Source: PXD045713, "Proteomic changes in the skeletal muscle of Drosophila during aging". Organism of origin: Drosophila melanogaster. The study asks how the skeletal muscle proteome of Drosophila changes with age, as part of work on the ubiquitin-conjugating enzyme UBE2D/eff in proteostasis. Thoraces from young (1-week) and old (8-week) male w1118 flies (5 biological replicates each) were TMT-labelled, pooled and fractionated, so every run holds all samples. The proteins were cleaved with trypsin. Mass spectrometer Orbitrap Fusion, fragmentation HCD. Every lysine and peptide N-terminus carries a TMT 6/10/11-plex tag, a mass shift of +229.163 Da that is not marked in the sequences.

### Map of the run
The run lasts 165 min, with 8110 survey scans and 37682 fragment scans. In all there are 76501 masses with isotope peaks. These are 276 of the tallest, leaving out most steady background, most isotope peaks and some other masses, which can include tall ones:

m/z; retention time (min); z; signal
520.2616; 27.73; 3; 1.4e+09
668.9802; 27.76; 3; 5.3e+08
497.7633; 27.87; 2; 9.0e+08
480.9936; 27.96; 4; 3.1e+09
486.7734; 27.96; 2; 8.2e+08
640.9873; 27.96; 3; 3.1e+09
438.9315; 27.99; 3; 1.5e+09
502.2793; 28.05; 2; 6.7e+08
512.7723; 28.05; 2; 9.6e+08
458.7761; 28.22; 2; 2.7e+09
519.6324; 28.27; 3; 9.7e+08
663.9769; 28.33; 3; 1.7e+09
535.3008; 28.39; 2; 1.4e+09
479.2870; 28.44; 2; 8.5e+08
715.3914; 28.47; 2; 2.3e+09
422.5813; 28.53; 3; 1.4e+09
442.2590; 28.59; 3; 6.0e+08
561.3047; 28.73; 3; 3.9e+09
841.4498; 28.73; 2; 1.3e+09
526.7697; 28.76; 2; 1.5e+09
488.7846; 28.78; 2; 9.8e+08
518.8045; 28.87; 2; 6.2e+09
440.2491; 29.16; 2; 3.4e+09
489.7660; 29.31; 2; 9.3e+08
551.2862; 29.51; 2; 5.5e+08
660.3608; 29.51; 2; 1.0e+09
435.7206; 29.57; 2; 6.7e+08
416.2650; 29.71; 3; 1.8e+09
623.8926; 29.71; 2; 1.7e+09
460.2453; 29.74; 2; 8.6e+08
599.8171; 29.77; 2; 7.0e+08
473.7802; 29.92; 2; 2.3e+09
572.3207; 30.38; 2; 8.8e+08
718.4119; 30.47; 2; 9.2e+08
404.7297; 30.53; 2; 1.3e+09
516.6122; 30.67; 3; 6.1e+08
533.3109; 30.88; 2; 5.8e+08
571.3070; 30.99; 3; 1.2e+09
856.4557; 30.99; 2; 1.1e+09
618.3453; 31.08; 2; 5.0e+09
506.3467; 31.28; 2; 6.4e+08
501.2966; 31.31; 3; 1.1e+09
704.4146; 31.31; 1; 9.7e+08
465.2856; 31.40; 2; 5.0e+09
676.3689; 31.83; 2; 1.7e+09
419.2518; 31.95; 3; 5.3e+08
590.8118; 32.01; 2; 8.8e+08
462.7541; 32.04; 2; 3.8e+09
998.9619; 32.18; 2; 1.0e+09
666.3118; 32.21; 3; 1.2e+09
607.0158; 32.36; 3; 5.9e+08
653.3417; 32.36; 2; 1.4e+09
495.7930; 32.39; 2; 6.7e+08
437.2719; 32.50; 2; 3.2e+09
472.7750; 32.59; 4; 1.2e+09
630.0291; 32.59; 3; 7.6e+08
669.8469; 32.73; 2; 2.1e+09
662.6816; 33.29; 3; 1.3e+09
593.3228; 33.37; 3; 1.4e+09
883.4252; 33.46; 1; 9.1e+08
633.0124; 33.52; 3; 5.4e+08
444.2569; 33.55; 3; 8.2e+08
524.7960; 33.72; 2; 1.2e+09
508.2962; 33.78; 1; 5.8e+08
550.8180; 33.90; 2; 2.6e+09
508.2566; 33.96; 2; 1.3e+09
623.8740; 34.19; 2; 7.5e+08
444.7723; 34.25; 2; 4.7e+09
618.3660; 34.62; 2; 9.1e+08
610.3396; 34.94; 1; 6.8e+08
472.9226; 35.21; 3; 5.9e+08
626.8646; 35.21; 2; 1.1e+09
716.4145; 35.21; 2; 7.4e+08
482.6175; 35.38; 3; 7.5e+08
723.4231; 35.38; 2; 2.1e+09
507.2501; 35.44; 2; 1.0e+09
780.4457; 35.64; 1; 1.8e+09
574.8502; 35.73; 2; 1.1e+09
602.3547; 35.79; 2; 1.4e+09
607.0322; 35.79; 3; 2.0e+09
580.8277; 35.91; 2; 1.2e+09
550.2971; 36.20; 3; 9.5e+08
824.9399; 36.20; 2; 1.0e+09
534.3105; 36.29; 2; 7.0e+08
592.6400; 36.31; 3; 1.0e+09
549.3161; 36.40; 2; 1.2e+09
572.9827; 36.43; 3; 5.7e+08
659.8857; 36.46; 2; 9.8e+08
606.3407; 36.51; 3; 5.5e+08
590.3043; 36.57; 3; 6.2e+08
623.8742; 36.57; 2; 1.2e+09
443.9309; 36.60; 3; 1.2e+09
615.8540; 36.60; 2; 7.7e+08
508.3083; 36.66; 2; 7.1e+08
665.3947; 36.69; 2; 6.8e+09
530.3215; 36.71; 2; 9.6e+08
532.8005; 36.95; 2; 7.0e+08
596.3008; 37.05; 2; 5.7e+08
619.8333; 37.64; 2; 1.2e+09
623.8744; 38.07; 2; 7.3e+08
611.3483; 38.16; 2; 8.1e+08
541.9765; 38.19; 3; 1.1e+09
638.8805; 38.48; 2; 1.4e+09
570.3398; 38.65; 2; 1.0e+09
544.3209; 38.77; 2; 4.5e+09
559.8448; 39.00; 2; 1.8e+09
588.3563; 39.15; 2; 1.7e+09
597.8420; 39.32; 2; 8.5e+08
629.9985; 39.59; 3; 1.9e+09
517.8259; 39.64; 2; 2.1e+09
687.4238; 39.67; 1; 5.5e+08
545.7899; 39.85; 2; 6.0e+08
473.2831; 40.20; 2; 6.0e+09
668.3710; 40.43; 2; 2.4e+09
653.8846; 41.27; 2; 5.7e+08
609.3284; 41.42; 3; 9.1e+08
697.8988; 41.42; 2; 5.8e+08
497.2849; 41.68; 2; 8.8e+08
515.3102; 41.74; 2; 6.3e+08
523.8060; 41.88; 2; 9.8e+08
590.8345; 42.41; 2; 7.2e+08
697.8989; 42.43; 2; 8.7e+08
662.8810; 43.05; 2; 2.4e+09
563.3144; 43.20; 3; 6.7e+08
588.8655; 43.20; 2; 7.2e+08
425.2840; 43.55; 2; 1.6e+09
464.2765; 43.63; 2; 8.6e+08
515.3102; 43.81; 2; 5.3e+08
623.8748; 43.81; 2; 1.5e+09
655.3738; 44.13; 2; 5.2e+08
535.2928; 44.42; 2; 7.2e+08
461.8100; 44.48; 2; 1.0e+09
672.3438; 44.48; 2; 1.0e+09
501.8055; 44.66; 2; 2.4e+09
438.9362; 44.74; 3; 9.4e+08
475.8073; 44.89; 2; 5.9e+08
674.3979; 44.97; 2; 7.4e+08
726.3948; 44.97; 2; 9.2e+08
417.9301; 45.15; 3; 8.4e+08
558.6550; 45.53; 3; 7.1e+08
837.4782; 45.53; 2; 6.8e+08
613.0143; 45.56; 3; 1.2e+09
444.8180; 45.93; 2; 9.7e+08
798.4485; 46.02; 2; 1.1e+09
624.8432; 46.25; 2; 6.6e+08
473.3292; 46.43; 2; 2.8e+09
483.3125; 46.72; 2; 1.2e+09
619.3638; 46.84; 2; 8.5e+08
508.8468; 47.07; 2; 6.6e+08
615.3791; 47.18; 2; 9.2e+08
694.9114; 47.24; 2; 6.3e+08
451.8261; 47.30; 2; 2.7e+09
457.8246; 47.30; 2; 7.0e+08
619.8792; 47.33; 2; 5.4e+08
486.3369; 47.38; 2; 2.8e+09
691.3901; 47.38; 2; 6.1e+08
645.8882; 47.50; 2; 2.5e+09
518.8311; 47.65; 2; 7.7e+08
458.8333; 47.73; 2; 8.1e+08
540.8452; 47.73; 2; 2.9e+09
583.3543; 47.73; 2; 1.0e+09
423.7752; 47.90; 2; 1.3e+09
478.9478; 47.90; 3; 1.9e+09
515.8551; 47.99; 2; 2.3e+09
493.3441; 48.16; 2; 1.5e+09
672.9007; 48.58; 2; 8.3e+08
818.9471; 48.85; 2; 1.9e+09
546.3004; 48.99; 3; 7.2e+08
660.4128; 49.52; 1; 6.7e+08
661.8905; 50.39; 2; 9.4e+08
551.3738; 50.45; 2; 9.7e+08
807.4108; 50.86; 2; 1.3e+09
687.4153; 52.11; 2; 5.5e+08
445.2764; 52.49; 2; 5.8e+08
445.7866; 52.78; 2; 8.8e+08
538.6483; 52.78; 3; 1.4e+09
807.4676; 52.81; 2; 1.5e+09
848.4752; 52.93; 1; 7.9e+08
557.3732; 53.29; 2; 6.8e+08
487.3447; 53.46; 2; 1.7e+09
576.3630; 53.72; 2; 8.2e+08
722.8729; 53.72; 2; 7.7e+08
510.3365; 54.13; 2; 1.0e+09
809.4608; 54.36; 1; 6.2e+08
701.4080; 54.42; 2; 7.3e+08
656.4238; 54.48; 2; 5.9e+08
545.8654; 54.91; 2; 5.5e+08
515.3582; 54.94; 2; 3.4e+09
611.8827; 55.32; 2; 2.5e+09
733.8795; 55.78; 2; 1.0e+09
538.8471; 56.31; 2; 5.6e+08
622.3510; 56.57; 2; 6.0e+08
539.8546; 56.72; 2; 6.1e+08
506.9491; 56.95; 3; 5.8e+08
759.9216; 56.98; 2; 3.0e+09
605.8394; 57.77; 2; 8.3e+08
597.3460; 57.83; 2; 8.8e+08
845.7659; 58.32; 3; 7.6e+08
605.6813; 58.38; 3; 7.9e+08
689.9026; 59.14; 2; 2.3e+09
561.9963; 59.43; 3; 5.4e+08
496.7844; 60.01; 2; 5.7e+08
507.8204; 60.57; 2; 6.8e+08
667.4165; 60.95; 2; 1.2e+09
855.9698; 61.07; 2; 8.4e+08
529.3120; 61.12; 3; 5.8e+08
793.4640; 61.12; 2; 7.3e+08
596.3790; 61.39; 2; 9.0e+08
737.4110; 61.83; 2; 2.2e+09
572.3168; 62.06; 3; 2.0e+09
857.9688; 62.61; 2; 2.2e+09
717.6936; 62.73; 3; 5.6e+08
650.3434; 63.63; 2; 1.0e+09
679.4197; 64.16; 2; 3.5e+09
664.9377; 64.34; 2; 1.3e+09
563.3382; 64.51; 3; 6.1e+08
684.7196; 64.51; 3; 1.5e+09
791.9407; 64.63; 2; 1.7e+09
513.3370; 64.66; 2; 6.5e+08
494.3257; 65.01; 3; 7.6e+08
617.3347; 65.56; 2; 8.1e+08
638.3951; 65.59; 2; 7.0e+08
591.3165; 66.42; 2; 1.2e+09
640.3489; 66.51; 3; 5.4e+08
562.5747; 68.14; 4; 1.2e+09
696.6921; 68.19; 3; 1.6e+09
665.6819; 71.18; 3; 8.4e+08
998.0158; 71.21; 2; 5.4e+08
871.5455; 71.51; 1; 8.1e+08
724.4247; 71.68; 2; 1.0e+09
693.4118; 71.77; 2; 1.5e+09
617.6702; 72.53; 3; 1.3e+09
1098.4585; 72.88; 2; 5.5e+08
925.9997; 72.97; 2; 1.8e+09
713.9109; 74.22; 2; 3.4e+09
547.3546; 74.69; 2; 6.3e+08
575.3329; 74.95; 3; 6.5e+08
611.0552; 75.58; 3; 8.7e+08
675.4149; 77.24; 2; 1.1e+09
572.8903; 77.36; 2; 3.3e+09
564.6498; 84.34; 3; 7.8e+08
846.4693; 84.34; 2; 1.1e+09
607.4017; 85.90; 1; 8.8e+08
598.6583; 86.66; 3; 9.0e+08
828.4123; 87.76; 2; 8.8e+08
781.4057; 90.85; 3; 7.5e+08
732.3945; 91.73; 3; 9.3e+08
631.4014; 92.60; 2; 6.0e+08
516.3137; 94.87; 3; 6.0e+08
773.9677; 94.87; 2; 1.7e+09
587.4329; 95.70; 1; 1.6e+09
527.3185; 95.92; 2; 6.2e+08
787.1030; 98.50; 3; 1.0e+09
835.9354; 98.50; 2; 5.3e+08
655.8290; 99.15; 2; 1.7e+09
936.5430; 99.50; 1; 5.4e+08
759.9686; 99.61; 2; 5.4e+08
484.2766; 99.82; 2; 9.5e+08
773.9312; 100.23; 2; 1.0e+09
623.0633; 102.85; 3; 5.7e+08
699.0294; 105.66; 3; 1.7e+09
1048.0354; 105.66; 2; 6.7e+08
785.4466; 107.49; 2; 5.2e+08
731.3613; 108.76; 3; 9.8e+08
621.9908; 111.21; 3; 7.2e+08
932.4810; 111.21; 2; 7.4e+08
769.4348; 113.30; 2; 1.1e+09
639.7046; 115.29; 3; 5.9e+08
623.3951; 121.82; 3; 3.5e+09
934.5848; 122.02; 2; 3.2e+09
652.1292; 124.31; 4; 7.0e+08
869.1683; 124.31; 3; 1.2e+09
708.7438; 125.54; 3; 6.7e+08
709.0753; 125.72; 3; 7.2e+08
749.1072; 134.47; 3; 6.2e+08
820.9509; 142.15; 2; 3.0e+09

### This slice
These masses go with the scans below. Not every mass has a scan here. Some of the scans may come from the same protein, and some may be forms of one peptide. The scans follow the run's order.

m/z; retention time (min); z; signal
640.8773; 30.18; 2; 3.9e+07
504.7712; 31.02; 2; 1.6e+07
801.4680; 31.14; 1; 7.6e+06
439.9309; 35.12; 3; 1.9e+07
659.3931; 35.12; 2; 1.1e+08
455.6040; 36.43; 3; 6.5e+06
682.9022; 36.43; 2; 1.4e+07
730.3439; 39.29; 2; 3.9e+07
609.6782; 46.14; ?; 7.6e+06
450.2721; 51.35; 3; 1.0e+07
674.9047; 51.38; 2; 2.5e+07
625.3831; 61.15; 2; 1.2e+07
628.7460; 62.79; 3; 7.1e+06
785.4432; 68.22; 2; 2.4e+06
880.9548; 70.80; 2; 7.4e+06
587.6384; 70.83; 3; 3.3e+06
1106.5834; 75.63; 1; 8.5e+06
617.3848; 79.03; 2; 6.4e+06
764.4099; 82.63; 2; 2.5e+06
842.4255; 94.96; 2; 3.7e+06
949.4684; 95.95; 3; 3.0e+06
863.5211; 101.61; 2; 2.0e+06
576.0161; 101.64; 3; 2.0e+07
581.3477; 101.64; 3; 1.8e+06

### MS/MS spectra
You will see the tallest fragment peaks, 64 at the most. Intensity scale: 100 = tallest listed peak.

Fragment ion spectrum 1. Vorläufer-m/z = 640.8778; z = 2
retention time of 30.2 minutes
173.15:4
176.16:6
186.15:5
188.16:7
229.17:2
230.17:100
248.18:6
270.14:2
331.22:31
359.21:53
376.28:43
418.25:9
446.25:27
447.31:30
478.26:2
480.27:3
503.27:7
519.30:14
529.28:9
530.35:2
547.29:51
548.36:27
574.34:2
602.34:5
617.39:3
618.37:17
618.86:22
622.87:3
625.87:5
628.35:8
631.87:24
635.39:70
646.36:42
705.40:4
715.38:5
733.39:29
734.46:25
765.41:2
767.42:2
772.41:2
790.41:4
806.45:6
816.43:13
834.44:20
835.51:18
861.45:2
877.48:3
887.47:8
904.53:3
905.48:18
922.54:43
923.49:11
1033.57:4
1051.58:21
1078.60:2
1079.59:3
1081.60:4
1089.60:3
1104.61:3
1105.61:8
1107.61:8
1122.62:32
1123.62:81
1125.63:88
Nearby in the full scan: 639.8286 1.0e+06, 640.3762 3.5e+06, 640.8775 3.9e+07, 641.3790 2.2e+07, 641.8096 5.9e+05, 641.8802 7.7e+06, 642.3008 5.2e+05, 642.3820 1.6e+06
Annotated peaks: 376.28: y(1) | 447.31: y(2) | 548.36: y(3) | 635.39: y(4) | 734.46: y(5) | 835.51: y(6) | 922.54: y(7) | 359.21: b(1) | 446.25: b(2) | 547.29: b(3) | 646.36: b(4) | 733.39: b(5) | 834.44: b(6) | 905.48: b(7) | 530.35: y(3)-H2O | 617.39: y(4)-H2O | 618.37: y(4)-NH3 | 904.53: y(7)-H2O | 529.28: b(3)-H2O | 628.35: b(4)-H2O | 715.38: b(5)-H2O | 816.43: b(6)-H2O | 887.47: b(7)-H2O | 331.22: a(1) | 519.30: a(3) | 705.40: a(5) | 806.45: a(6) | 877.48: a(7) | 631.87: precursor-H2O++ | 230.17: cleaved tag
Rank 1: ESTVSTAK (very high, 99%)

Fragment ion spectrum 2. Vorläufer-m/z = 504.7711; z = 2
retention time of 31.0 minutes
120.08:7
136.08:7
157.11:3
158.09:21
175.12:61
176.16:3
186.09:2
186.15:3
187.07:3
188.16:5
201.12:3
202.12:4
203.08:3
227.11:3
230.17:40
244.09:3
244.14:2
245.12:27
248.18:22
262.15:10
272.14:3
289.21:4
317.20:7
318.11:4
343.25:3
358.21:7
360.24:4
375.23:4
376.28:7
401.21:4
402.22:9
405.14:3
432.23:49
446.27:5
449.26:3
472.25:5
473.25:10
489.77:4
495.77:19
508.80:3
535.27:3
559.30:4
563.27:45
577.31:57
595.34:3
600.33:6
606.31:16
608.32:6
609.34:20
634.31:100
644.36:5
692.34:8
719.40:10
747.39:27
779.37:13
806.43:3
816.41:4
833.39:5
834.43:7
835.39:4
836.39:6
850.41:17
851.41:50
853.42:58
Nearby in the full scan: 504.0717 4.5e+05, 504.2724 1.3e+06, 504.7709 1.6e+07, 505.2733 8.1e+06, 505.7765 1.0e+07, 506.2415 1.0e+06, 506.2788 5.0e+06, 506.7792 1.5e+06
Annotated peaks: 175.12: y(1) | 262.15: y(2) | 375.23: y(3) | 446.27: y(4) | 577.31: y(5) | 692.34: y(6) | 317.20: b(1) | 432.23: b(2) | 563.27: b(3) | 634.31: b(4) | 747.39: b(5) | 834.43: b(6) | 157.11: y(1)-H2O | 158.09: y(1)-NH3 | 244.14: y(2)-H2O | 245.12: y(2)-NH3 | 358.21: y(3)-NH3 | 559.30: y(5)-H2O | 816.41: b(6)-H2O | 289.21: a(1) | 535.27: a(3) | 606.31: a(4) | 719.40: a(5) | 806.43: a(6) | 495.77: precursor-H2O++ | 201.12: int IS | 203.08: int MA | 318.11: int DMA | 230.17: cleaved tag
Rank 1: SDMAISR (very high, 99%)

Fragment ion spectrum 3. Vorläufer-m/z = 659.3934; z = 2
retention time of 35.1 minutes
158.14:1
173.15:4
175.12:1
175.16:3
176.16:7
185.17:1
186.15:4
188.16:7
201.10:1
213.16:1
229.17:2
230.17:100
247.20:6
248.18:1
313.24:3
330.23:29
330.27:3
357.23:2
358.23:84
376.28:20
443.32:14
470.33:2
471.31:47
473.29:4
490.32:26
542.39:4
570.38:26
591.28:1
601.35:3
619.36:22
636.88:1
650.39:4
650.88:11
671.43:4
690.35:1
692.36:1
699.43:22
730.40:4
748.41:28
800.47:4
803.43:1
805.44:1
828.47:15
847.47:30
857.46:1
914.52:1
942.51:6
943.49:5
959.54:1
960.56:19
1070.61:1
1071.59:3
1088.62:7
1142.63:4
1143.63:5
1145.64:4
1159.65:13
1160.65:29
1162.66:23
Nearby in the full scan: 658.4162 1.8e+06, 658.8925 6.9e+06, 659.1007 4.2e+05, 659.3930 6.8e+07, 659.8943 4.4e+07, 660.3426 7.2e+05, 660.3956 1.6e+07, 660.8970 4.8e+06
Annotated peaks: 376.28: y(1) | 490.32: y(2) | 619.36: y(3) | 748.41: y(4) | 847.47: y(5) | 960.56: y(6) | 358.23: b(1) | 471.31: b(2) | 570.38: b(3) | 699.43: b(4) | 828.47: b(5) | 942.51: b(6) | 473.29: y(2)-NH3 | 601.35: y(3)-H2O | 730.40: y(4)-H2O | 330.23: a(1) | 443.32: a(2) | 542.39: a(3) | 671.43: a(4) | 800.47: a(5) | 914.52: a(6) | 650.39: precursor-H2O++ | 650.88: precursor-NH3++ | 185.17: int IV-CO | 213.16: int IV | 230.17: cleaved tag
Rank 1: QIVEENK (very high, 99%)

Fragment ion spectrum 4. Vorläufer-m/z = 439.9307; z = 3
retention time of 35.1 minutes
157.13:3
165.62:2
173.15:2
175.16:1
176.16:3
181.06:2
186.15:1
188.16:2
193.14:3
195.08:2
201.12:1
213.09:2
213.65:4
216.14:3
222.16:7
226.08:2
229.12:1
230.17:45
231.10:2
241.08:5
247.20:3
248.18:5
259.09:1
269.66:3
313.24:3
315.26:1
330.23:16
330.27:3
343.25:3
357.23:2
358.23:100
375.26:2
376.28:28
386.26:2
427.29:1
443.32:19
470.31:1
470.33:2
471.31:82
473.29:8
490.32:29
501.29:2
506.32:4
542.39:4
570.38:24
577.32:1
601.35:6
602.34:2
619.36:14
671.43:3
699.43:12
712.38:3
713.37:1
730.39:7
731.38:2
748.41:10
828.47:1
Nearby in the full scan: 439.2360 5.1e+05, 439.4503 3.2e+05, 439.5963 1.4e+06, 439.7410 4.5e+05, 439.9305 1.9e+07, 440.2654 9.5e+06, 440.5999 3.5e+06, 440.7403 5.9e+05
Same neutral mass as scan 3, in a different charge state and at about the same time. Recurring here: scan 3's b(2), b(3), b(4), b(5), y(1), y(2), y(3) and y(4).
Annotated peaks: 376.28: y(1) | 490.32: y(2) | 619.36: y(3) | 748.41: y(4) | 358.23: b(1) | 471.31: b(2) | 570.38: b(3) | 699.43: b(4) | 828.47: b(5) | 473.29: y(2)-NH3 | 601.35: y(3)-H2O | 602.34: y(3)-NH3 | 730.39: y(4)-H2O | 731.38: y(4)-NH3 | 330.23: a(1) | 443.32: a(2) | 542.39: a(3) | 671.43: a(4) | 201.12: int VE-CO | 229.12: int VE | 231.10: int EE-CO | 241.08: int EE-H2O | 259.09: int EE | 230.17: cleaved tag
Rank 1: QIVEENK (very high, 99%)

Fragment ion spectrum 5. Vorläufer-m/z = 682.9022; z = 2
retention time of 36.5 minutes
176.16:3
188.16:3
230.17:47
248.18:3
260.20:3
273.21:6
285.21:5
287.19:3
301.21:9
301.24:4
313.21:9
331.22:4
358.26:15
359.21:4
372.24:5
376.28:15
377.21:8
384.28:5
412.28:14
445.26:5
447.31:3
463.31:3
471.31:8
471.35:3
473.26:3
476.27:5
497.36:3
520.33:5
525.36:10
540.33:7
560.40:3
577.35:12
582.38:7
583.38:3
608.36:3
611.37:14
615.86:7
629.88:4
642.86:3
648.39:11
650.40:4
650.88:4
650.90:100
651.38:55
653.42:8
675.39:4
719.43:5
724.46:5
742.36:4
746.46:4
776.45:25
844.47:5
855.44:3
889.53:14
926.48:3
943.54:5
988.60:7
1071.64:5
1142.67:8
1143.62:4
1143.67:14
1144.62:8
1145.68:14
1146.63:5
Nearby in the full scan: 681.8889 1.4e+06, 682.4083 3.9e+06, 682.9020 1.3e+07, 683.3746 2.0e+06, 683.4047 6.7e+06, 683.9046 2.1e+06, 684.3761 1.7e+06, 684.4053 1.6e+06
Annotated peaks: 376.28: y(1) | 463.31: y(2) | 520.33: y(3) | 577.35: y(4) | 648.39: y(5) | 719.43: y(6) | 776.45: y(7) | 889.53: y(8) | 988.60: y(9) | 377.21: b(1) | 476.27: b(2) | 358.26: y(1)-H2O | 412.28: b(2)-CH4SO | 525.36: b(3)-CH4SO | 582.38: b(4)-CH4SO | 653.42: b(5)-CH4SO | 724.46: b(6)-CH4SO | 650.90: precursor-CH4SO++ | 230.17: cleaved tag
Rank 1: M[Oxidation]VIGAAGGSK (very high, 99%)

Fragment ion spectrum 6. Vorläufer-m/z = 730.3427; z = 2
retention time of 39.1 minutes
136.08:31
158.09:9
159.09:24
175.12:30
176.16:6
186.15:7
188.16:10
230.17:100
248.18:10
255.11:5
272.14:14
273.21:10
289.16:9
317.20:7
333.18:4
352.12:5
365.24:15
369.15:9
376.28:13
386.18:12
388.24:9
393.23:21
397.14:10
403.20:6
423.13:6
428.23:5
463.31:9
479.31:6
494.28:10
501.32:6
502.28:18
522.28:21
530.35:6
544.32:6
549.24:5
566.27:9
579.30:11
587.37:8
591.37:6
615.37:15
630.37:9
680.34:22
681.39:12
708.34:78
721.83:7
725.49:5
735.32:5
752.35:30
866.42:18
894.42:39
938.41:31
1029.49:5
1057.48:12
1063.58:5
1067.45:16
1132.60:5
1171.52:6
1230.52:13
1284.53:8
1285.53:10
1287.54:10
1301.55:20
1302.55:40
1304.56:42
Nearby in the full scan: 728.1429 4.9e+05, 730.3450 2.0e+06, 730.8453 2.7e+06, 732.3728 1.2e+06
Annotated peaks: 175.12: y(1) | 289.16: y(2) | 403.20: y(3) | 566.27: y(4) | 752.35: y(5) | 938.41: y(7) | 1067.45: y(8) | 393.23: b(1) | 522.28: b(2) | 579.30: b(3) | 708.34: b(4) | 894.42: b(5) | 1057.48: b(6) | 1171.52: b(7) | 158.09: y(1)-NH3 | 272.14: y(2)-NH3 | 386.18: y(3)-NH3 | 549.24: y(4)-NH3 | 735.32: y(5)-NH3 | 365.24: a(1) | 494.28: a(2) | 680.34: a(4) | 866.42: a(5) | 1029.49: a(6) | 721.83: precursor-NH3++ | 136.08: Imm-Y | 159.09: Imm-W | 230.17: cleaved tag
Rank 1: YEGEWYNNR (very high, 99%)

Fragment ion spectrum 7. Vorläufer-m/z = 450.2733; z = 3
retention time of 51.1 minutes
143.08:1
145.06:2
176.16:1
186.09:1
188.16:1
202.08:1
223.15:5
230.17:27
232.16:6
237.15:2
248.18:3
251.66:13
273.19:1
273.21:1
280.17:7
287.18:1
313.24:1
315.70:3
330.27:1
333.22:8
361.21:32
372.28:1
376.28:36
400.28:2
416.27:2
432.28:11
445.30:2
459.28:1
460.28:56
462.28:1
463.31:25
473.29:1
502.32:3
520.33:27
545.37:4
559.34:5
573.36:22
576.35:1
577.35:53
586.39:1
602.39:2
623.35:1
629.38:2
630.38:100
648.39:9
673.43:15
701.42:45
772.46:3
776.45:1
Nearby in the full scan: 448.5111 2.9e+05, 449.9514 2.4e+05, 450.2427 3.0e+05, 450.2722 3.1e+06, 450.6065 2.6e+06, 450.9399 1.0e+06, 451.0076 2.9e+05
Against scan 5, the neutral mass is about 15.99 Da lighter. Recurring here: scan 5's y(1), y(2), y(3), y(4), y(5) and y(7). Shifted by that mass: scan 5's b(1) to 361.21, b(2) to 460.28.
Annotated peaks: 376.28: y(1) | 463.31: y(2) | 232.16: y(2)++ | 520.33: y(3) | 577.35: y(4) | 648.39: y(5) | 776.45: y(7) | 361.21: b(1) | 460.28: b(2) | 573.36: b(3) | 630.38: b(4) | 701.42: b(5) | 772.46: b(6) | 445.30: y(2)-H2O | 223.15: y(2)-H2O++ | 502.32: y(3)-H2O | 251.66: y(3)-H2O++ | 559.34: y(4)-H2O | 280.17: y(4)-H2O++ | 315.70: y(5)-H2O++ | 333.22: a(1) | 432.28: a(2) | 545.37: a(3) | 602.39: a(4) | 673.43: a(5) | 143.08: int AA | 145.06: int GS | 186.09: int AGG | 202.08: int GGS | 230.17: cleaved tag
Rank 1: MVIGAAGGSK (very high, 99%)

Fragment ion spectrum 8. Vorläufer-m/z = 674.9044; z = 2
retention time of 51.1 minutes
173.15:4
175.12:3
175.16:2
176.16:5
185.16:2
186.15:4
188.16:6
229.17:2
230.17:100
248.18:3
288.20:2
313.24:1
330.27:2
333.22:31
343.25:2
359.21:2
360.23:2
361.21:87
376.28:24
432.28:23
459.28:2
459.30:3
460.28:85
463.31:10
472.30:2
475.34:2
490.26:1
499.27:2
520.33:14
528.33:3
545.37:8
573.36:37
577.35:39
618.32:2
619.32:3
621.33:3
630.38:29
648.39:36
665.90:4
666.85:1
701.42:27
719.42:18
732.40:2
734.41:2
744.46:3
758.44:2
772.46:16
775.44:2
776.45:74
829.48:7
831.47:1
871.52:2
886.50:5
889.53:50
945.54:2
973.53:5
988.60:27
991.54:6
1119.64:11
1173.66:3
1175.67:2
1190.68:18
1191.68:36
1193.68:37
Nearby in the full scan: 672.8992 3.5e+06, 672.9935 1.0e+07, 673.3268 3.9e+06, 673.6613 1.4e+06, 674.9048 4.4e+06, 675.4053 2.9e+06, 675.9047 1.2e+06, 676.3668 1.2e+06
Same neutral mass as scan 7, at another charge and at about the same time. Recurring here: scan 7's b(5), b(6), y(1), y(2), y(3), y(4), y(5) and y(7).
Annotated peaks: 376.28: y(1) | 463.31: y(2) | 520.33: y(3) | 577.35: y(4) | 648.39: y(5) | 719.42: y(6) | 776.45: y(7) | 889.53: y(8) | 988.60: y(9) | 361.21: b(1) | 460.28: b(2) | 573.36: b(3) | 630.38: b(4) | 701.42: b(5) | 772.46: b(6) | 829.48: b(7) | 886.50: b(8) | 973.53: b(9) | 758.44: y(7)-H2O | 871.52: y(8)-H2O | 333.22: a(1) | 432.28: a(2) | 545.37: a(3) | 744.46: a(6) | 945.54: a(9) | 665.90: precursor-H2O++ | 230.17: cleaved tag
Rank 1: MVIGAAGGSK (very high, 99%)

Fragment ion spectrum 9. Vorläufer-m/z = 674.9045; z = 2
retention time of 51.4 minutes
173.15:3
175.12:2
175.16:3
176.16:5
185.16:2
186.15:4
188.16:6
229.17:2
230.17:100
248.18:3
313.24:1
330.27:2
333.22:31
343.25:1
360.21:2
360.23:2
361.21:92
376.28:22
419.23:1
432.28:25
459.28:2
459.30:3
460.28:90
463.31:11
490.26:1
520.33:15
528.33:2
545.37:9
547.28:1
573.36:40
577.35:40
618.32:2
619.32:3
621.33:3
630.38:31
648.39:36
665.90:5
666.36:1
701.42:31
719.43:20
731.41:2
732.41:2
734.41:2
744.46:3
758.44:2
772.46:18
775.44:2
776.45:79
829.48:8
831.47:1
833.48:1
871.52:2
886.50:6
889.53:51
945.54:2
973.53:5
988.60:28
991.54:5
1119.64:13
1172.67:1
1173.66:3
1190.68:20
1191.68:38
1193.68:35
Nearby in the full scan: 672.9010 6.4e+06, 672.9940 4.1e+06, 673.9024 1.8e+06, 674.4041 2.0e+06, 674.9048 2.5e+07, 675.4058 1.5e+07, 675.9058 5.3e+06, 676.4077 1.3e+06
Same precursor as scan 8 and at about the same time. The peaks in common include scan 8's y(2), y(3), y(4), y(5), y(6), y(7), y(8) and y(9).
Annotated peaks: 376.28: y(1) | 463.31: y(2) | 520.33: y(3) | 577.35: y(4) | 648.39: y(5) | 719.43: y(6) | 776.45: y(7) | 889.53: y(8) | 988.60: y(9) | 361.21: b(1) | 460.28: b(2) | 573.36: b(3) | 630.38: b(4) | 701.42: b(5) | 772.46: b(6) | 829.48: b(7) | 886.50: b(8) | 973.53: b(9) | 758.44: y(7)-H2O | 871.52: y(8)-H2O | 333.22: a(1) | 432.28: a(2) | 545.37: a(3) | 744.46: a(6) | 945.54: a(9) | 665.90: precursor-H2O++ | 230.17: cleaved tag
Rank 1: MVIGAAGGSK (very high, 99%)

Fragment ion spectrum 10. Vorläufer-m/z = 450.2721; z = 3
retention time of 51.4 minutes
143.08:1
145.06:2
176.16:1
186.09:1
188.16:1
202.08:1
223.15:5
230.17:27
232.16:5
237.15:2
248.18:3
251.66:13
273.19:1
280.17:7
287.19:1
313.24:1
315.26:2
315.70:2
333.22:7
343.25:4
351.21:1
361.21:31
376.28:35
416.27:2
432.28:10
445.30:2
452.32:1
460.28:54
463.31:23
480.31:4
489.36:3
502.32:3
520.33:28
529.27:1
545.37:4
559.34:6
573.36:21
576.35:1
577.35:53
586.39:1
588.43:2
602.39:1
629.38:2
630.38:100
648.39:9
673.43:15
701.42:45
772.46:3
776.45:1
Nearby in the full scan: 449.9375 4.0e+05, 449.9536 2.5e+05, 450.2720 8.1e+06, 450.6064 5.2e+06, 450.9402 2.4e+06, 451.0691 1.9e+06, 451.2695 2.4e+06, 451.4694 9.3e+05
The same neutral mass as scan 9, in a different charge state and at about the same time. Shared peaks include scan 9's b(5), b(6), y(1), y(2), y(3), y(4), y(5) and y(7).
Annotated peaks: 376.28: y(1) | 463.31: y(2) | 232.16: y(2)++ | 520.33: y(3) | 577.35: y(4) | 648.39: y(5) | 776.45: y(7) | 361.21: b(1) | 460.28: b(2) | 573.36: b(3) | 630.38: b(4) | 701.42: b(5) | 772.46: b(6) | 445.30: y(2)-H2O | 223.15: y(2)-H2O++ | 502.32: y(3)-H2O | 251.66: y(3)-H2O++ | 559.34: y(4)-H2O | 280.17: y(4)-H2O++ | 315.70: y(5)-H2O++ | 351.21: y(6)-H2O++ | 333.22: a(1) | 432.28: a(2) | 545.37: a(3) | 602.39: a(4) | 673.43: a(5) | 143.08: int AA | 145.06: int GS | 186.09: int AGG | 202.08: int GGS | 230.17: cleaved tag
Rank 1: MVIGAAGGSK (very high, 99%)

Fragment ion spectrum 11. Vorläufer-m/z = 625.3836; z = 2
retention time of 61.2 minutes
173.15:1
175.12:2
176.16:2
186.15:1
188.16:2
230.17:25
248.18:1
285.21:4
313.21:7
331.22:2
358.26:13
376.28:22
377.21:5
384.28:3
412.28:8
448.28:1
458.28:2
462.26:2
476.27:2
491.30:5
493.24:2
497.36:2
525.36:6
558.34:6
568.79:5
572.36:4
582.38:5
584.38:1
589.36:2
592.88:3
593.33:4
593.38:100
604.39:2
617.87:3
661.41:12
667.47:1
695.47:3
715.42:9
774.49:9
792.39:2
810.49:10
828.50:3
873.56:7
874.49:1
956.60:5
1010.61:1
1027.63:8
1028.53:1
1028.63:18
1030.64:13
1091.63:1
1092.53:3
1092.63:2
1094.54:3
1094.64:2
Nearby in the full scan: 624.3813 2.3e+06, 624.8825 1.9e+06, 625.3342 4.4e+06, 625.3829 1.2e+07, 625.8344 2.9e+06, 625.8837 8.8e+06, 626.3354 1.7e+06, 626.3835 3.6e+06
Annotated peaks: 376.28: y(1) | 491.30: y(2) | 604.39: y(3) | 661.41: y(4) | 774.49: y(5) | 873.56: y(6) | 377.21: b(1) | 476.27: b(2) | 589.36: b(3) | 874.49: b(6) | 358.26: y(1)-H2O | 412.28: b(2)-CH4SO | 525.36: b(3)-CH4SO | 582.38: b(4)-CH4SO | 695.47: b(5)-CH4SO | 810.49: b(6)-CH4SO | 448.28: a(2) | 593.38: precursor-CH4SO++ | 230.17: cleaved tag
Rank 1: M[Oxidation]VIGIDK (moderate, 75%); or M[Oxidation]VLGLDK (very low, 20%)
Leucine and isoleucine cannot be told apart here.

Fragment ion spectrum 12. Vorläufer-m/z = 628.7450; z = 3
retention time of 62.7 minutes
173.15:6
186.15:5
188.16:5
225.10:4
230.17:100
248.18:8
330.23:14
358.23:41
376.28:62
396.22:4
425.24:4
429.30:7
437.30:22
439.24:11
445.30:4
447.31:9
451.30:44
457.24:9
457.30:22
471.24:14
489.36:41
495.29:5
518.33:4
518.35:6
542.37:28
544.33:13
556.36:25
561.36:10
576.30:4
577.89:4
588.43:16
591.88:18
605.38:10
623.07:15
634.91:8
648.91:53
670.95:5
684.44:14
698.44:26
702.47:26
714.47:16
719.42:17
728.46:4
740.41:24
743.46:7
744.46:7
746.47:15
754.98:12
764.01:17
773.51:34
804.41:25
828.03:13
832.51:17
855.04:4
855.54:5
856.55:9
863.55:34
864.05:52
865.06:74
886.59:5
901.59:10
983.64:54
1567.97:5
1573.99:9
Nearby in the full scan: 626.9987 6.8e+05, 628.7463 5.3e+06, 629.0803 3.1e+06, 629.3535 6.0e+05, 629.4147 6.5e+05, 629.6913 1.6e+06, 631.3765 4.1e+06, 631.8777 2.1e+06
Annotated peaks: 376.28: y(1) | 489.36: y(2) | 588.43: y(3) | 702.47: y(4) | 773.51: y(5) | 886.59: y(6) | 983.64: y(7) | 670.95: y(8)++ | 714.47: y(9)++ | 764.01: y(10)++ | 358.23: b(1) | 457.30: b(2) | 544.33: b(3) | 901.59: b(4) | 451.30: b(4)++ | 556.36: b(6)++ | 591.88: b(7)++ | 648.91: b(8)++ | 698.44: b(9)++ | 754.98: b(10)++ | 746.47: b(10)-NH3++ | 330.23: a(1) | 429.30: a(2) | 623.07: precursor-NH3+++ | 396.22: int PIAN | 445.30: int SK | 495.29: int PIANV | 230.17: cleaved tag
Rank 1: QVSKPIANVIK (very high, 99%)

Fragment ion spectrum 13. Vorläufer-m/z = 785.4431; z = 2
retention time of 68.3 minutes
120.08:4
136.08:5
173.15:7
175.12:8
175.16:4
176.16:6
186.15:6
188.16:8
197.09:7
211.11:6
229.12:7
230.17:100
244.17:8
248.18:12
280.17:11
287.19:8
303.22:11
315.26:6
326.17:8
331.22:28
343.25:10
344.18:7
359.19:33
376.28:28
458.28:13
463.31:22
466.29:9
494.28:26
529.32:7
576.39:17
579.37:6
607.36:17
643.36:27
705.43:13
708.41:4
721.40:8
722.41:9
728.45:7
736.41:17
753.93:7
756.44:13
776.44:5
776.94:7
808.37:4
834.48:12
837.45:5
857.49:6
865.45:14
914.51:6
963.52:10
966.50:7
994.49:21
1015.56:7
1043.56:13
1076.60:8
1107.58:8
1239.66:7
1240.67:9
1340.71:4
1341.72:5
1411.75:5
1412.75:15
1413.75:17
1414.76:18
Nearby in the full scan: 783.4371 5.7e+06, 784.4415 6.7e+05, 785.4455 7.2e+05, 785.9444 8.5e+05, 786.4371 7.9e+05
Annotated peaks: 376.28: y(1) | 463.31: y(2) | 576.39: y(3) | 705.43: y(4) | 834.48: y(5) | 963.52: y(6) | 1076.60: y(7) | 1239.66: y(8) | 331.22: b(1) | 494.28: b(2) | 607.36: b(3) | 736.41: b(4) | 865.45: b(5) | 994.49: b(6) | 1107.58: b(7) | 303.22: a(1) | 466.29: a(2) | 579.37: a(3) | 708.41: a(4) | 837.45: a(5) | 966.50: a(6) | 776.44: precursor-H2O++ | 136.08: Imm-Y | 230.17: cleaved tag | 776.94: precursor-H2O++ iso1 | 1240.67: y(8) iso1
Rank 1: TYLEEELSK (very high, 99%)

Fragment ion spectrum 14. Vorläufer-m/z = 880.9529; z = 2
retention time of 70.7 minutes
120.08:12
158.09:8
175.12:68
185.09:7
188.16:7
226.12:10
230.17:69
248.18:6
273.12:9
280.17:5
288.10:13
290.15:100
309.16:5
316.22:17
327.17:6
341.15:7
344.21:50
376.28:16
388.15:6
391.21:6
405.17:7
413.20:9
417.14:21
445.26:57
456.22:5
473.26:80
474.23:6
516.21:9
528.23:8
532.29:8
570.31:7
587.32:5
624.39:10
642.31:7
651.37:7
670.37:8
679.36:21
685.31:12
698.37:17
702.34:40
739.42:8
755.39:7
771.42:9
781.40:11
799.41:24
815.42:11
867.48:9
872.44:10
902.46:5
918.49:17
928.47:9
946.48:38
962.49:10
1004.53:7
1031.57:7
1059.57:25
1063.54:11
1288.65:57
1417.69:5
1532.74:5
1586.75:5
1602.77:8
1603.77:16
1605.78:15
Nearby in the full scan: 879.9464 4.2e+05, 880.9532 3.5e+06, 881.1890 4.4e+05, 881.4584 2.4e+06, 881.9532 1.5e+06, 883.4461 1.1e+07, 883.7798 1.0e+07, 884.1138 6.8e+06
Annotated peaks: 175.12: y(1) | 290.15: y(2) | 405.17: y(3) | 702.34: y(6) | 815.42: y(7) | 962.49: y(8) | 1063.54: y(9) | 1288.65: y(11) | 1417.69: y(12) | 344.21: b(1) | 473.26: b(2) | 570.31: b(3) | 698.37: b(4) | 799.41: b(5) | 946.48: b(6) | 1059.57: b(7) | 158.09: y(1)-NH3 | 273.12: y(2)-NH3 | 388.15: y(3)-NH3 | 685.31: y(6)-NH3 | 456.22: b(2)-NH3 | 781.40: b(5)-H2O | 928.47: b(6)-H2O | 316.22: a(1) | 445.26: a(2) | 670.37: a(4) | 771.42: a(5) | 918.49: a(6) | 1031.57: a(7) | 872.44: precursor-NH3++ | 185.09: int PS | 226.12: int PQ | 309.16: int PQT-H2O | 327.17: int PQT | 413.20: int PSID | 474.23: int PQTF | 528.23: int PSIDD | 587.32: int PQTFL | 120.08: Imm-F | 230.17: cleaved tag
Rank 1: NEPQTFLPSIDDR (very high, 99%)

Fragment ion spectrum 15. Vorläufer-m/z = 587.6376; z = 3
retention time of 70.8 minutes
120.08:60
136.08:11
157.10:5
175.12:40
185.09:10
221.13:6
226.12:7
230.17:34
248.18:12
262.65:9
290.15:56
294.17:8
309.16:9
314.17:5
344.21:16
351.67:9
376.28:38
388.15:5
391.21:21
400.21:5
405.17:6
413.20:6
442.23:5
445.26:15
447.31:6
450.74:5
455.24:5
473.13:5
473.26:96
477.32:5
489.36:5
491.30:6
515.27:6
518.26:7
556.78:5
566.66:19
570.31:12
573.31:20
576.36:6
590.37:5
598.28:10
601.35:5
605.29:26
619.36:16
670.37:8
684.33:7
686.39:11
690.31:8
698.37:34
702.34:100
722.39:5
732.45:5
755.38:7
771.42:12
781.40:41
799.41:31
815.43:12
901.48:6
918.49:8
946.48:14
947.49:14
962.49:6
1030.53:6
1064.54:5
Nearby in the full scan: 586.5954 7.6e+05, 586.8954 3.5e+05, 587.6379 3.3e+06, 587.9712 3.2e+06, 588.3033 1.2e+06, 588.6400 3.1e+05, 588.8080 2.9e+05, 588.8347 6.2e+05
The same neutral mass as scan 14, in a different charge state and at about the same time. The peaks in common include scan 14's b(5), b(6), y(1), y(2), y(3), y(6), y(7) and y(8).
Annotated peaks: 175.12: y(1) | 290.15: y(2) | 405.17: y(3) | 518.26: y(4) | 605.29: y(5) | 702.34: y(6) | 351.67: y(6)++ | 815.43: y(7) | 962.49: y(8) | 344.21: b(1) | 473.26: b(2) | 570.31: b(3) | 698.37: b(4) | 799.41: b(5) | 946.48: b(6) | 388.15: y(3)-NH3 | 684.33: y(6)-H2O | 455.24: b(2)-H2O | 781.40: b(5)-H2O | 445.26: a(2) | 670.37: a(4) | 771.42: a(5) | 918.49: a(6) | 157.10: int PS-CO | 185.09: int PS | 226.12: int PQ | 413.20: int PSID | 120.08: Imm-F | 230.17: cleaved tag | 947.49: b(6) iso1
Rank 1: NEPQTFLPSIDDR (very high, 99%)

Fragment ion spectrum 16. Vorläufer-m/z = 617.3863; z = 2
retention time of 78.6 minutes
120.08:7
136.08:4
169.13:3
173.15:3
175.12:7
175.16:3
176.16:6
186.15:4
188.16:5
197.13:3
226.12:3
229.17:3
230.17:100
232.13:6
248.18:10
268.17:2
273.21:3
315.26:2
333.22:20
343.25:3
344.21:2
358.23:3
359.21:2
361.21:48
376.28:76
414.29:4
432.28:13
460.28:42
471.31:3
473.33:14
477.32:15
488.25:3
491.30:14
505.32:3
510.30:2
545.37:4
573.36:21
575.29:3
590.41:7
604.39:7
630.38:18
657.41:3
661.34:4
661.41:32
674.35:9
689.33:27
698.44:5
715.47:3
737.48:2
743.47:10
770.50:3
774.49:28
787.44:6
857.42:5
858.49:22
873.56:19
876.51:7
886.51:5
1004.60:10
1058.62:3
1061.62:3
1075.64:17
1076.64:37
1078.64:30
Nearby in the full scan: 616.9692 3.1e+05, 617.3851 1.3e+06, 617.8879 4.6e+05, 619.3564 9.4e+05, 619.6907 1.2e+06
Annotated peaks: 376.28: y(1) | 491.30: y(2) | 604.39: y(3) | 661.41: y(4) | 774.49: y(5) | 873.56: y(6) | 361.21: b(1) | 460.28: b(2) | 573.36: b(3) | 630.38: b(4) | 743.47: b(5) | 858.49: b(6) | 333.22: a(1) | 432.28: a(2) | 545.37: a(3) | 715.47: a(5) | 230.17: cleaved tag
Rank 1: MVIGIDK (moderate, 75%); or MVLGLDK (very low, 20%)
Leucine and isoleucine cannot be told apart here.

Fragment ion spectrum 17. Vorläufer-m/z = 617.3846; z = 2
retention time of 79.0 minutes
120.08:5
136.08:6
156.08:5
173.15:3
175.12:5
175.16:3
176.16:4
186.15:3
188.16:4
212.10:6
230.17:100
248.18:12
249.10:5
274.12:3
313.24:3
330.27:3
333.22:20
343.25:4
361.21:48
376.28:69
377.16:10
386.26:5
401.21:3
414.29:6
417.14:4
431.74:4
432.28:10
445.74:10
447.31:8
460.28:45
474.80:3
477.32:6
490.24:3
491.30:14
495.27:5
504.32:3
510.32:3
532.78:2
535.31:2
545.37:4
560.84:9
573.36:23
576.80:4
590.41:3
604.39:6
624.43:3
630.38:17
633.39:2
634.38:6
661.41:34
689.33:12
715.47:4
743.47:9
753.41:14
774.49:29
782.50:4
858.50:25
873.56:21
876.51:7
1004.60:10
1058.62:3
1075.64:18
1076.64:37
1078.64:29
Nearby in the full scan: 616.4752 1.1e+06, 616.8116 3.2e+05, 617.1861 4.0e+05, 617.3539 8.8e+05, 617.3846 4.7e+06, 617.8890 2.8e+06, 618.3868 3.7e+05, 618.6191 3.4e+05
Annotated peaks: 376.28: y(1) | 491.30: y(2) | 604.39: y(3) | 661.41: y(4) | 774.49: y(5) | 873.56: y(6) | 361.21: b(1) | 460.28: b(2) | 573.36: b(3) | 630.38: b(4) | 743.47: b(5) | 858.50: b(6) | 333.22: a(1) | 432.28: a(2) | 545.37: a(3) | 715.47: a(5) | 230.17: cleaved tag
Rank 1: MVIGIDK (moderate, 75%); or MVLGLDK (very low, 20%)
Leucine and isoleucine cannot be told apart here.

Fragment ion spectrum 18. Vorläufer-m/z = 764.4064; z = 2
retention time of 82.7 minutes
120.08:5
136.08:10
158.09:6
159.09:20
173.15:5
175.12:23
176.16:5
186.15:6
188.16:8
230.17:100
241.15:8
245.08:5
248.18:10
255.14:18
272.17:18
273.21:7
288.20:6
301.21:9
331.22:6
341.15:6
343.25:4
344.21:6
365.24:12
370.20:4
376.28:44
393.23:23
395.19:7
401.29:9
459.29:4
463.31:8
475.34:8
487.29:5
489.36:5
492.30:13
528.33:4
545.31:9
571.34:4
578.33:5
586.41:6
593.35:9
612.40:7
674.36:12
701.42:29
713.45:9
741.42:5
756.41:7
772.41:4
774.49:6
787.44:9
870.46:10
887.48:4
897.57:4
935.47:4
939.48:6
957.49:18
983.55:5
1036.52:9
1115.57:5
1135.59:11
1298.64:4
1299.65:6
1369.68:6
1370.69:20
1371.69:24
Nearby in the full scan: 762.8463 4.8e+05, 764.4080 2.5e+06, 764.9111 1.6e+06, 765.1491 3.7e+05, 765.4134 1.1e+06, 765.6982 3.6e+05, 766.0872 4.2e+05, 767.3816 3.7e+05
Annotated peaks: 175.12: y(1) | 272.17: y(2) | 571.34: y(4) | 772.41: y(6) | 935.47: y(7) | 1036.52: y(8) | 1135.59: y(9) | 393.23: b(1) | 492.30: b(2) | 593.35: b(3) | 756.41: b(4) | 870.46: b(5) | 957.49: b(6) | 158.09: y(1)-NH3 | 255.14: y(2)-NH3 | 939.48: b(6)-H2O | 365.24: a(1) | 136.08: Imm-Y | 159.09: Imm-W | 230.17: cleaved tag
Rank 1: YVTYNSWLPR (high, 90%)

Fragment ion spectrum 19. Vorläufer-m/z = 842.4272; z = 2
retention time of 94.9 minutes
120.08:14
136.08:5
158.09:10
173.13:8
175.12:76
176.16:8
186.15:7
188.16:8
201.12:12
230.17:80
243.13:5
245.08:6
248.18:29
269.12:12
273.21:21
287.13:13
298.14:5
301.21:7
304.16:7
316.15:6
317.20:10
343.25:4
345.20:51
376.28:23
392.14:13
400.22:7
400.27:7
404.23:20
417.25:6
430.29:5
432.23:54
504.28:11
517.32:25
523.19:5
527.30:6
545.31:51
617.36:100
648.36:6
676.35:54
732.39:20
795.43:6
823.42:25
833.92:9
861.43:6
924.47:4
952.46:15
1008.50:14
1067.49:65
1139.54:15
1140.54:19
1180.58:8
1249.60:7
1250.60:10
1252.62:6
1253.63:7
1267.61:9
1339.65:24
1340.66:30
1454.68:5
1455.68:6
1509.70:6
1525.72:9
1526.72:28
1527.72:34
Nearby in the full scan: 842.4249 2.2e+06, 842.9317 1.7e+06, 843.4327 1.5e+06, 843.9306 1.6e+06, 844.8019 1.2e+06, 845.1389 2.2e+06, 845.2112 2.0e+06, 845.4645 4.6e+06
Annotated peaks: 175.12: y(1) | 304.16: y(2) | 417.25: y(3) | 504.28: y(4) | 617.36: y(5) | 732.39: y(6) | 861.43: y(7) | 1008.50: y(8) | 1139.54: y(9) | 1252.62: y(10) | 1339.65: y(11) | 345.20: b(1) | 432.23: b(2) | 545.31: b(3) | 676.35: b(4) | 823.42: b(5) | 952.46: b(6) | 1067.49: b(7) | 1180.58: b(8) | 1267.61: b(9) | 158.09: y(1)-NH3 | 287.13: y(2)-NH3 | 400.22: y(3)-NH3 | 527.30: b(3)-H2O | 1249.60: b(9)-H2O | 317.20: a(1) | 404.23: a(2) | 517.32: a(3) | 648.36: a(4) | 795.43: a(5) | 924.47: a(6) | 173.13: int SI-CO | 201.12: int SI | 243.13: int LE | 245.08: int ED | 298.14: int DLS-H2O | 316.15: int DLS | 392.14: int FED | 523.19: int MFED | 120.08: Imm-F | 230.17: cleaved tag | 1140.54: y(9) iso1 | 1250.60: b(9)-H2O iso1 | 1253.63: y(10) iso1 | 1340.66: y(11) iso1
Rank 1: DSIMFEDLSLER (very high, 99%)

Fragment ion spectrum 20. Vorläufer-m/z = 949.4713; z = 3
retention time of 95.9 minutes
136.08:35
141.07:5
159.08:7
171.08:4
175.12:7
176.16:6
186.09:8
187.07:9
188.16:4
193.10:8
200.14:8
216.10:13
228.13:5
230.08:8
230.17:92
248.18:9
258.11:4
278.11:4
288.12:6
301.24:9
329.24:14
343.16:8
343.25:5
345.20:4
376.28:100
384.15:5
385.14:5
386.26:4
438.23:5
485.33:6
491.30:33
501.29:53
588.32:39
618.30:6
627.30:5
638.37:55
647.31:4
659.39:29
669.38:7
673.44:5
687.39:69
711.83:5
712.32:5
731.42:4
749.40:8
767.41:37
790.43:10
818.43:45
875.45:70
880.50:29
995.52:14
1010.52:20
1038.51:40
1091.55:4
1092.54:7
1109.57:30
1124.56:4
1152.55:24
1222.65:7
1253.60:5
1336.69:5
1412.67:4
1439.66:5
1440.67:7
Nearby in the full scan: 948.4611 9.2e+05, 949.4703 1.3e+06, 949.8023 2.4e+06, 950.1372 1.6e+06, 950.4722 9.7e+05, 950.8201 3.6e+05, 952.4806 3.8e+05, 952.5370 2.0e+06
Annotated peaks: 376.28: y(1) | 491.30: y(2) | 638.37: y(3) | 767.41: y(4) | 880.50: y(5) | 995.52: y(6) | 1109.57: y(7) | 1222.65: y(8) | 1336.69: y(9) | 329.24: b(1) | 386.26: b(2) | 501.29: b(3) | 588.32: b(4) | 687.39: b(5) | 818.43: b(6) | 875.45: b(7) | 1038.51: b(8) | 1152.55: b(9) | 1253.60: b(10) | 1439.66: b(12) | 749.40: y(4)-H2O | 1091.55: y(7)-H2O | 1092.54: y(7)-NH3 | 669.38: b(5)-H2O | 301.24: a(1) | 659.39: a(5) | 790.43: a(6) | 1010.52: a(8) | 1124.56: a(9) | 141.07: int TG-H2O | 159.08: int TG | 186.09: int AN | 187.07: int GE | 200.14: int NI-CO | 216.10: int NT | 228.13: int NI | 230.08: int ND | 258.11: int GEA | 278.11: int YN | 288.12: int TGE | 343.16: int IND | 136.08: Imm-Y | 230.17: cleaved tag | 1440.67: b(12) iso1
Rank 1: VGDSVMGYNTGEANINDLEFDK (very high, 99%)

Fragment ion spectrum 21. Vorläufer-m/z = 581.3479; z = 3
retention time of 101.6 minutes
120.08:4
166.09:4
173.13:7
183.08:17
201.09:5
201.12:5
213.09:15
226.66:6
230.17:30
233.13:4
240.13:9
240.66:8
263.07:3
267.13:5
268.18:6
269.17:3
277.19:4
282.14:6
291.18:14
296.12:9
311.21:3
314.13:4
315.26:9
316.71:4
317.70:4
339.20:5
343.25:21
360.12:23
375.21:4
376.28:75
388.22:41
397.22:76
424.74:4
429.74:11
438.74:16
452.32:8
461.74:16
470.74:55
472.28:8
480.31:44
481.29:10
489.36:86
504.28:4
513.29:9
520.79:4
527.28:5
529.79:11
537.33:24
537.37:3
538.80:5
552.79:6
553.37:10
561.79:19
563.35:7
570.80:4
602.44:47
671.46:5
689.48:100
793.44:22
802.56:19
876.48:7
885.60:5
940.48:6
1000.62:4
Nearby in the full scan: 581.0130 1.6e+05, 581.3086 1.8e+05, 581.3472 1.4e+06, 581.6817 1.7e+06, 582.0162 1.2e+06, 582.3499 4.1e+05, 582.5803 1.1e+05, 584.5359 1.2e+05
Annotated peaks: 376.28: y(1) | 489.36: y(2) | 602.44: y(3) | 689.48: y(4) | 802.56: y(5) | 343.25: b(1) | 480.31: b(2) | 240.66: b(2)++ | 291.18: b(3)++ | 793.44: b(5) | 397.22: b(5)++ | 940.48: b(6) | 470.74: b(6)++ | 527.28: b(7)++ | 570.80: b(8)++ | 671.46: y(4)-H2O | 885.60: y(6)-CH4SO | 1000.62: y(7)-CH4SO | 563.35: b(3)-H2O | 388.22: b(5)-H2O++ | 876.48: b(6)-CH4SO | 461.74: b(6)-H2O++ | 561.79: b(8)-H2O++ | 315.26: a(1) | 452.32: a(2) | 553.37: a(3) | 173.13: int IS-CO | 201.12: int IS | 213.09: int PD | 263.07: int DM[Oxidation] | 296.12: int TPD-H2O | 314.13: int TPD | 360.12: int PDM[Oxidation] | 230.17: cleaved tag
Rank 1: LHTPDM[Oxidation]ISLLK (very high, 99%)

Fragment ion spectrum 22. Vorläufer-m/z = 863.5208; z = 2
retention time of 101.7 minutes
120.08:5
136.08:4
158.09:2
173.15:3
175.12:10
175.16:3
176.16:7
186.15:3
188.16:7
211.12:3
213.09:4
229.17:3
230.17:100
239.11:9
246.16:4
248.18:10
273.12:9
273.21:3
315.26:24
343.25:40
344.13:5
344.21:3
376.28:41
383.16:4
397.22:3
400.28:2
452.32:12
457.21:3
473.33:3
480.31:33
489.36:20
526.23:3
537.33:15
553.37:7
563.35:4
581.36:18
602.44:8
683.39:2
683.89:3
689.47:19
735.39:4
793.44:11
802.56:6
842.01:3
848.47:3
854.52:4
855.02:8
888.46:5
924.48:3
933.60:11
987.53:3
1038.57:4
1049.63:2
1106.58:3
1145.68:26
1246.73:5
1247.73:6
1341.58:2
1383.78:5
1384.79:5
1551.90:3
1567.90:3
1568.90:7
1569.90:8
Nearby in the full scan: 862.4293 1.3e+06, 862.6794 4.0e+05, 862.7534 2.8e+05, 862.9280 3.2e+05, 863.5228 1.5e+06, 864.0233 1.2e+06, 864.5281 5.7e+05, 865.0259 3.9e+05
Relative to scan 21, this peptide measures about 15.99 Da lighter. The peaks in common include that scan's b(2), b(5), b(5)++, y(1), y(2), y(3), y(4) and y(5). Shifted by that mass: that scan's b(6) to 924.48.
Annotated peaks: 376.28: y(1) | 489.36: y(2) | 602.44: y(3) | 689.47: y(4) | 802.56: y(5) | 933.60: y(6) | 1145.68: y(8) | 1246.73: y(9) | 1383.78: y(10) | 343.25: b(1) | 480.31: b(2) | 581.36: b(3) | 793.44: b(5) | 397.22: b(5)++ | 924.48: b(6) | 683.39: y(10)-H2O++ | 563.35: b(3)-H2O | 1106.58: b(8)-H2O | 315.26: a(1) | 452.32: a(2) | 553.37: a(3) | 854.52: precursor-H2O++ | 211.12: int HT-CO | 213.09: int PD | 239.11: int HT | 344.13: int PDM | 457.21: int PDMI | 230.17: cleaved tag | 683.89: y(10)-H2O++ iso1 | 855.02: precursor-H2O++ iso1 | 1247.73: y(9) iso1 | 1384.79: y(10) iso1
Rank 1: LHTPDMISLLK (very high, 99%)

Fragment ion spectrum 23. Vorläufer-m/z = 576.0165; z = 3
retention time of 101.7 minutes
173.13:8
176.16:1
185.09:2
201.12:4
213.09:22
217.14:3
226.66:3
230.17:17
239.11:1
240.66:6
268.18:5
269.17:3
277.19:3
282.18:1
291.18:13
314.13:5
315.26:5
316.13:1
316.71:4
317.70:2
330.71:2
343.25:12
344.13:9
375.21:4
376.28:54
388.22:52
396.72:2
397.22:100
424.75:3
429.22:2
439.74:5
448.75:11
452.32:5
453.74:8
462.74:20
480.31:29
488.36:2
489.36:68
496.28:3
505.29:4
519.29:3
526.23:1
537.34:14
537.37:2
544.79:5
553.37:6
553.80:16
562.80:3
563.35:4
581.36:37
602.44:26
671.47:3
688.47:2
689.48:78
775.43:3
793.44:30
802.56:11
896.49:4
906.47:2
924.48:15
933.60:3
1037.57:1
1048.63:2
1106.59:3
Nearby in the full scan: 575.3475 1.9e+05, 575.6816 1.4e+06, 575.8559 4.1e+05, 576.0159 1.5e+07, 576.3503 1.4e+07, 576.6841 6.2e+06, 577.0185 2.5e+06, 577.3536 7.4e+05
Same neutral mass as scan 22, at another charge and at about the same time. Recurring here: scan 22's b(5)++, b(6), y(1), y(2), y(3), y(4), y(5) and y(6).
Annotated peaks: 376.28: y(1) | 489.36: y(2) | 602.44: y(3) | 689.48: y(4) | 802.56: y(5) | 933.60: y(6) | 1048.63: y(7) | 343.25: b(1) | 480.31: b(2) | 240.66: b(2)++ | 581.36: b(3) | 291.18: b(3)++ | 793.44: b(5) | 397.22: b(5)++ | 924.48: b(6) | 462.74: b(6)++ | 1037.57: b(7) | 519.29: b(7)++ | 562.80: b(8)++ | 671.47: y(4)-H2O | 563.35: b(3)-H2O | 282.18: b(3)-H2O++ | 330.71: b(4)-H2O++ | 775.43: b(5)-H2O | 388.22: b(5)-H2O++ | 906.47: b(6)-H2O | 453.74: b(6)-H2O++ | 1106.59: b(8)-H2O | 553.80: b(8)-H2O++ | 315.26: a(1) | 452.32: a(2) | 553.37: a(3) | 896.49: a(6) | 173.13: int IS-CO | 185.09: int PD-CO | 201.12: int IS | 213.09: int PD | 239.11: int HT | 314.13: int TPD | 344.13: int PDM | 230.17: cleaved tag
Rank 1: LHTPDMISLLK (very high, 99%)

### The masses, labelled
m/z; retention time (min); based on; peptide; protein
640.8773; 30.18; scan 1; ESTVSTAK; Junctophilin (Q966S5)
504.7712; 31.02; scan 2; SDMAISR; Junctophilin (Q966S5)
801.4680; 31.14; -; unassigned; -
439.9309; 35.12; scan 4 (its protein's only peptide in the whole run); QIVEENK; Tmem208 (rests on one peptide)
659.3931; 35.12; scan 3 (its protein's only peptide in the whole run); QIVEENK; Tmem208 (rests on one peptide)
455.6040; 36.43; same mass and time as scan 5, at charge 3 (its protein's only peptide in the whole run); M[Oxidation]VIGAAGGSK; Uncharacterized protein, isoform B (Q7KUX2) (rests on one peptide)
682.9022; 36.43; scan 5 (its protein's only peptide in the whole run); M[Oxidation]VIGAAGGSK; Uncharacterized protein, isoform B (Q7KUX2) (rests on one peptide)
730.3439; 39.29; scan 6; YEGEWYNNR; Junctophilin (Q966S5)
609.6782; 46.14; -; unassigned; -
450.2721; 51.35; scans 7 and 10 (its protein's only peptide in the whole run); MVIGAAGGSK; Uncharacterized protein, isoform B (Q7KUX2) (rests on one peptide)
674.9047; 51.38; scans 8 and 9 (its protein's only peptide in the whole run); MVIGAAGGSK; Uncharacterized protein, isoform B (Q7KUX2) (rests on one peptide)
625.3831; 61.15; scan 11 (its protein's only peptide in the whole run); M[Oxidation]VIGIDK (I or L uncertain); rod (rests on one peptide)
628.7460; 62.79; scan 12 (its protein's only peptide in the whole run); QVSKPIANVIK; CG13601 (rests on one peptide)
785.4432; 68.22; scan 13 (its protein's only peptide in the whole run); TYLEEELSK; IP3K2 (rests on one peptide)
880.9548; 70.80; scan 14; NEPQTFLPSIDDR; Nup205
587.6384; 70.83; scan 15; NEPQTFLPSIDDR; Nup205
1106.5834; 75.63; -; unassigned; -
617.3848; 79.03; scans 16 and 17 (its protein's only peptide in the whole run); MVIGIDK (I or L uncertain); rod (rests on one peptide)
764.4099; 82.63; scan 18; YVTYNSWLPR; Nup205
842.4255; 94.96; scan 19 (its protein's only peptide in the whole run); DSIMFEDLSLER; MIP26177p1 (M9Z4Q3) (rests on one peptide)
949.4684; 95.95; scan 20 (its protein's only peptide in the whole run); VGDSVMGYNTGEANINDLEFDK; Nmd3 (rests on one peptide)
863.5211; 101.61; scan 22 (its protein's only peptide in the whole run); LHTPDMISLLK; glutaryl-CoA dehydrogenase (ETF) (Q9VMC6) (rests on one peptide)
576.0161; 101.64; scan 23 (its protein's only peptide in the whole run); LHTPDMISLLK; glutaryl-CoA dehydrogenase (ETF) (Q9VMC6) (rests on one peptide)
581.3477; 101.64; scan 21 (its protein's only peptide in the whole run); LHTPDM[Oxidation]ISLLK; glutaryl-CoA dehydrogenase (ETF) (Q9VMC6) (rests on one peptide)

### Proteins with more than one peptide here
- Scans 1, 2 and 6: 3 peptides of Junctophilin (jp, Q966S5). These scans cover residues 145-152, 357-365 and 428-434 of its 1054 residues.
- Scans 14, 15 and 18: 2 peptides of Nuclear pore complex protein Nup205 (Nup205, Q8IQV9). These scans cover residues 903-912 and 1713-1725 of its 2090 residues.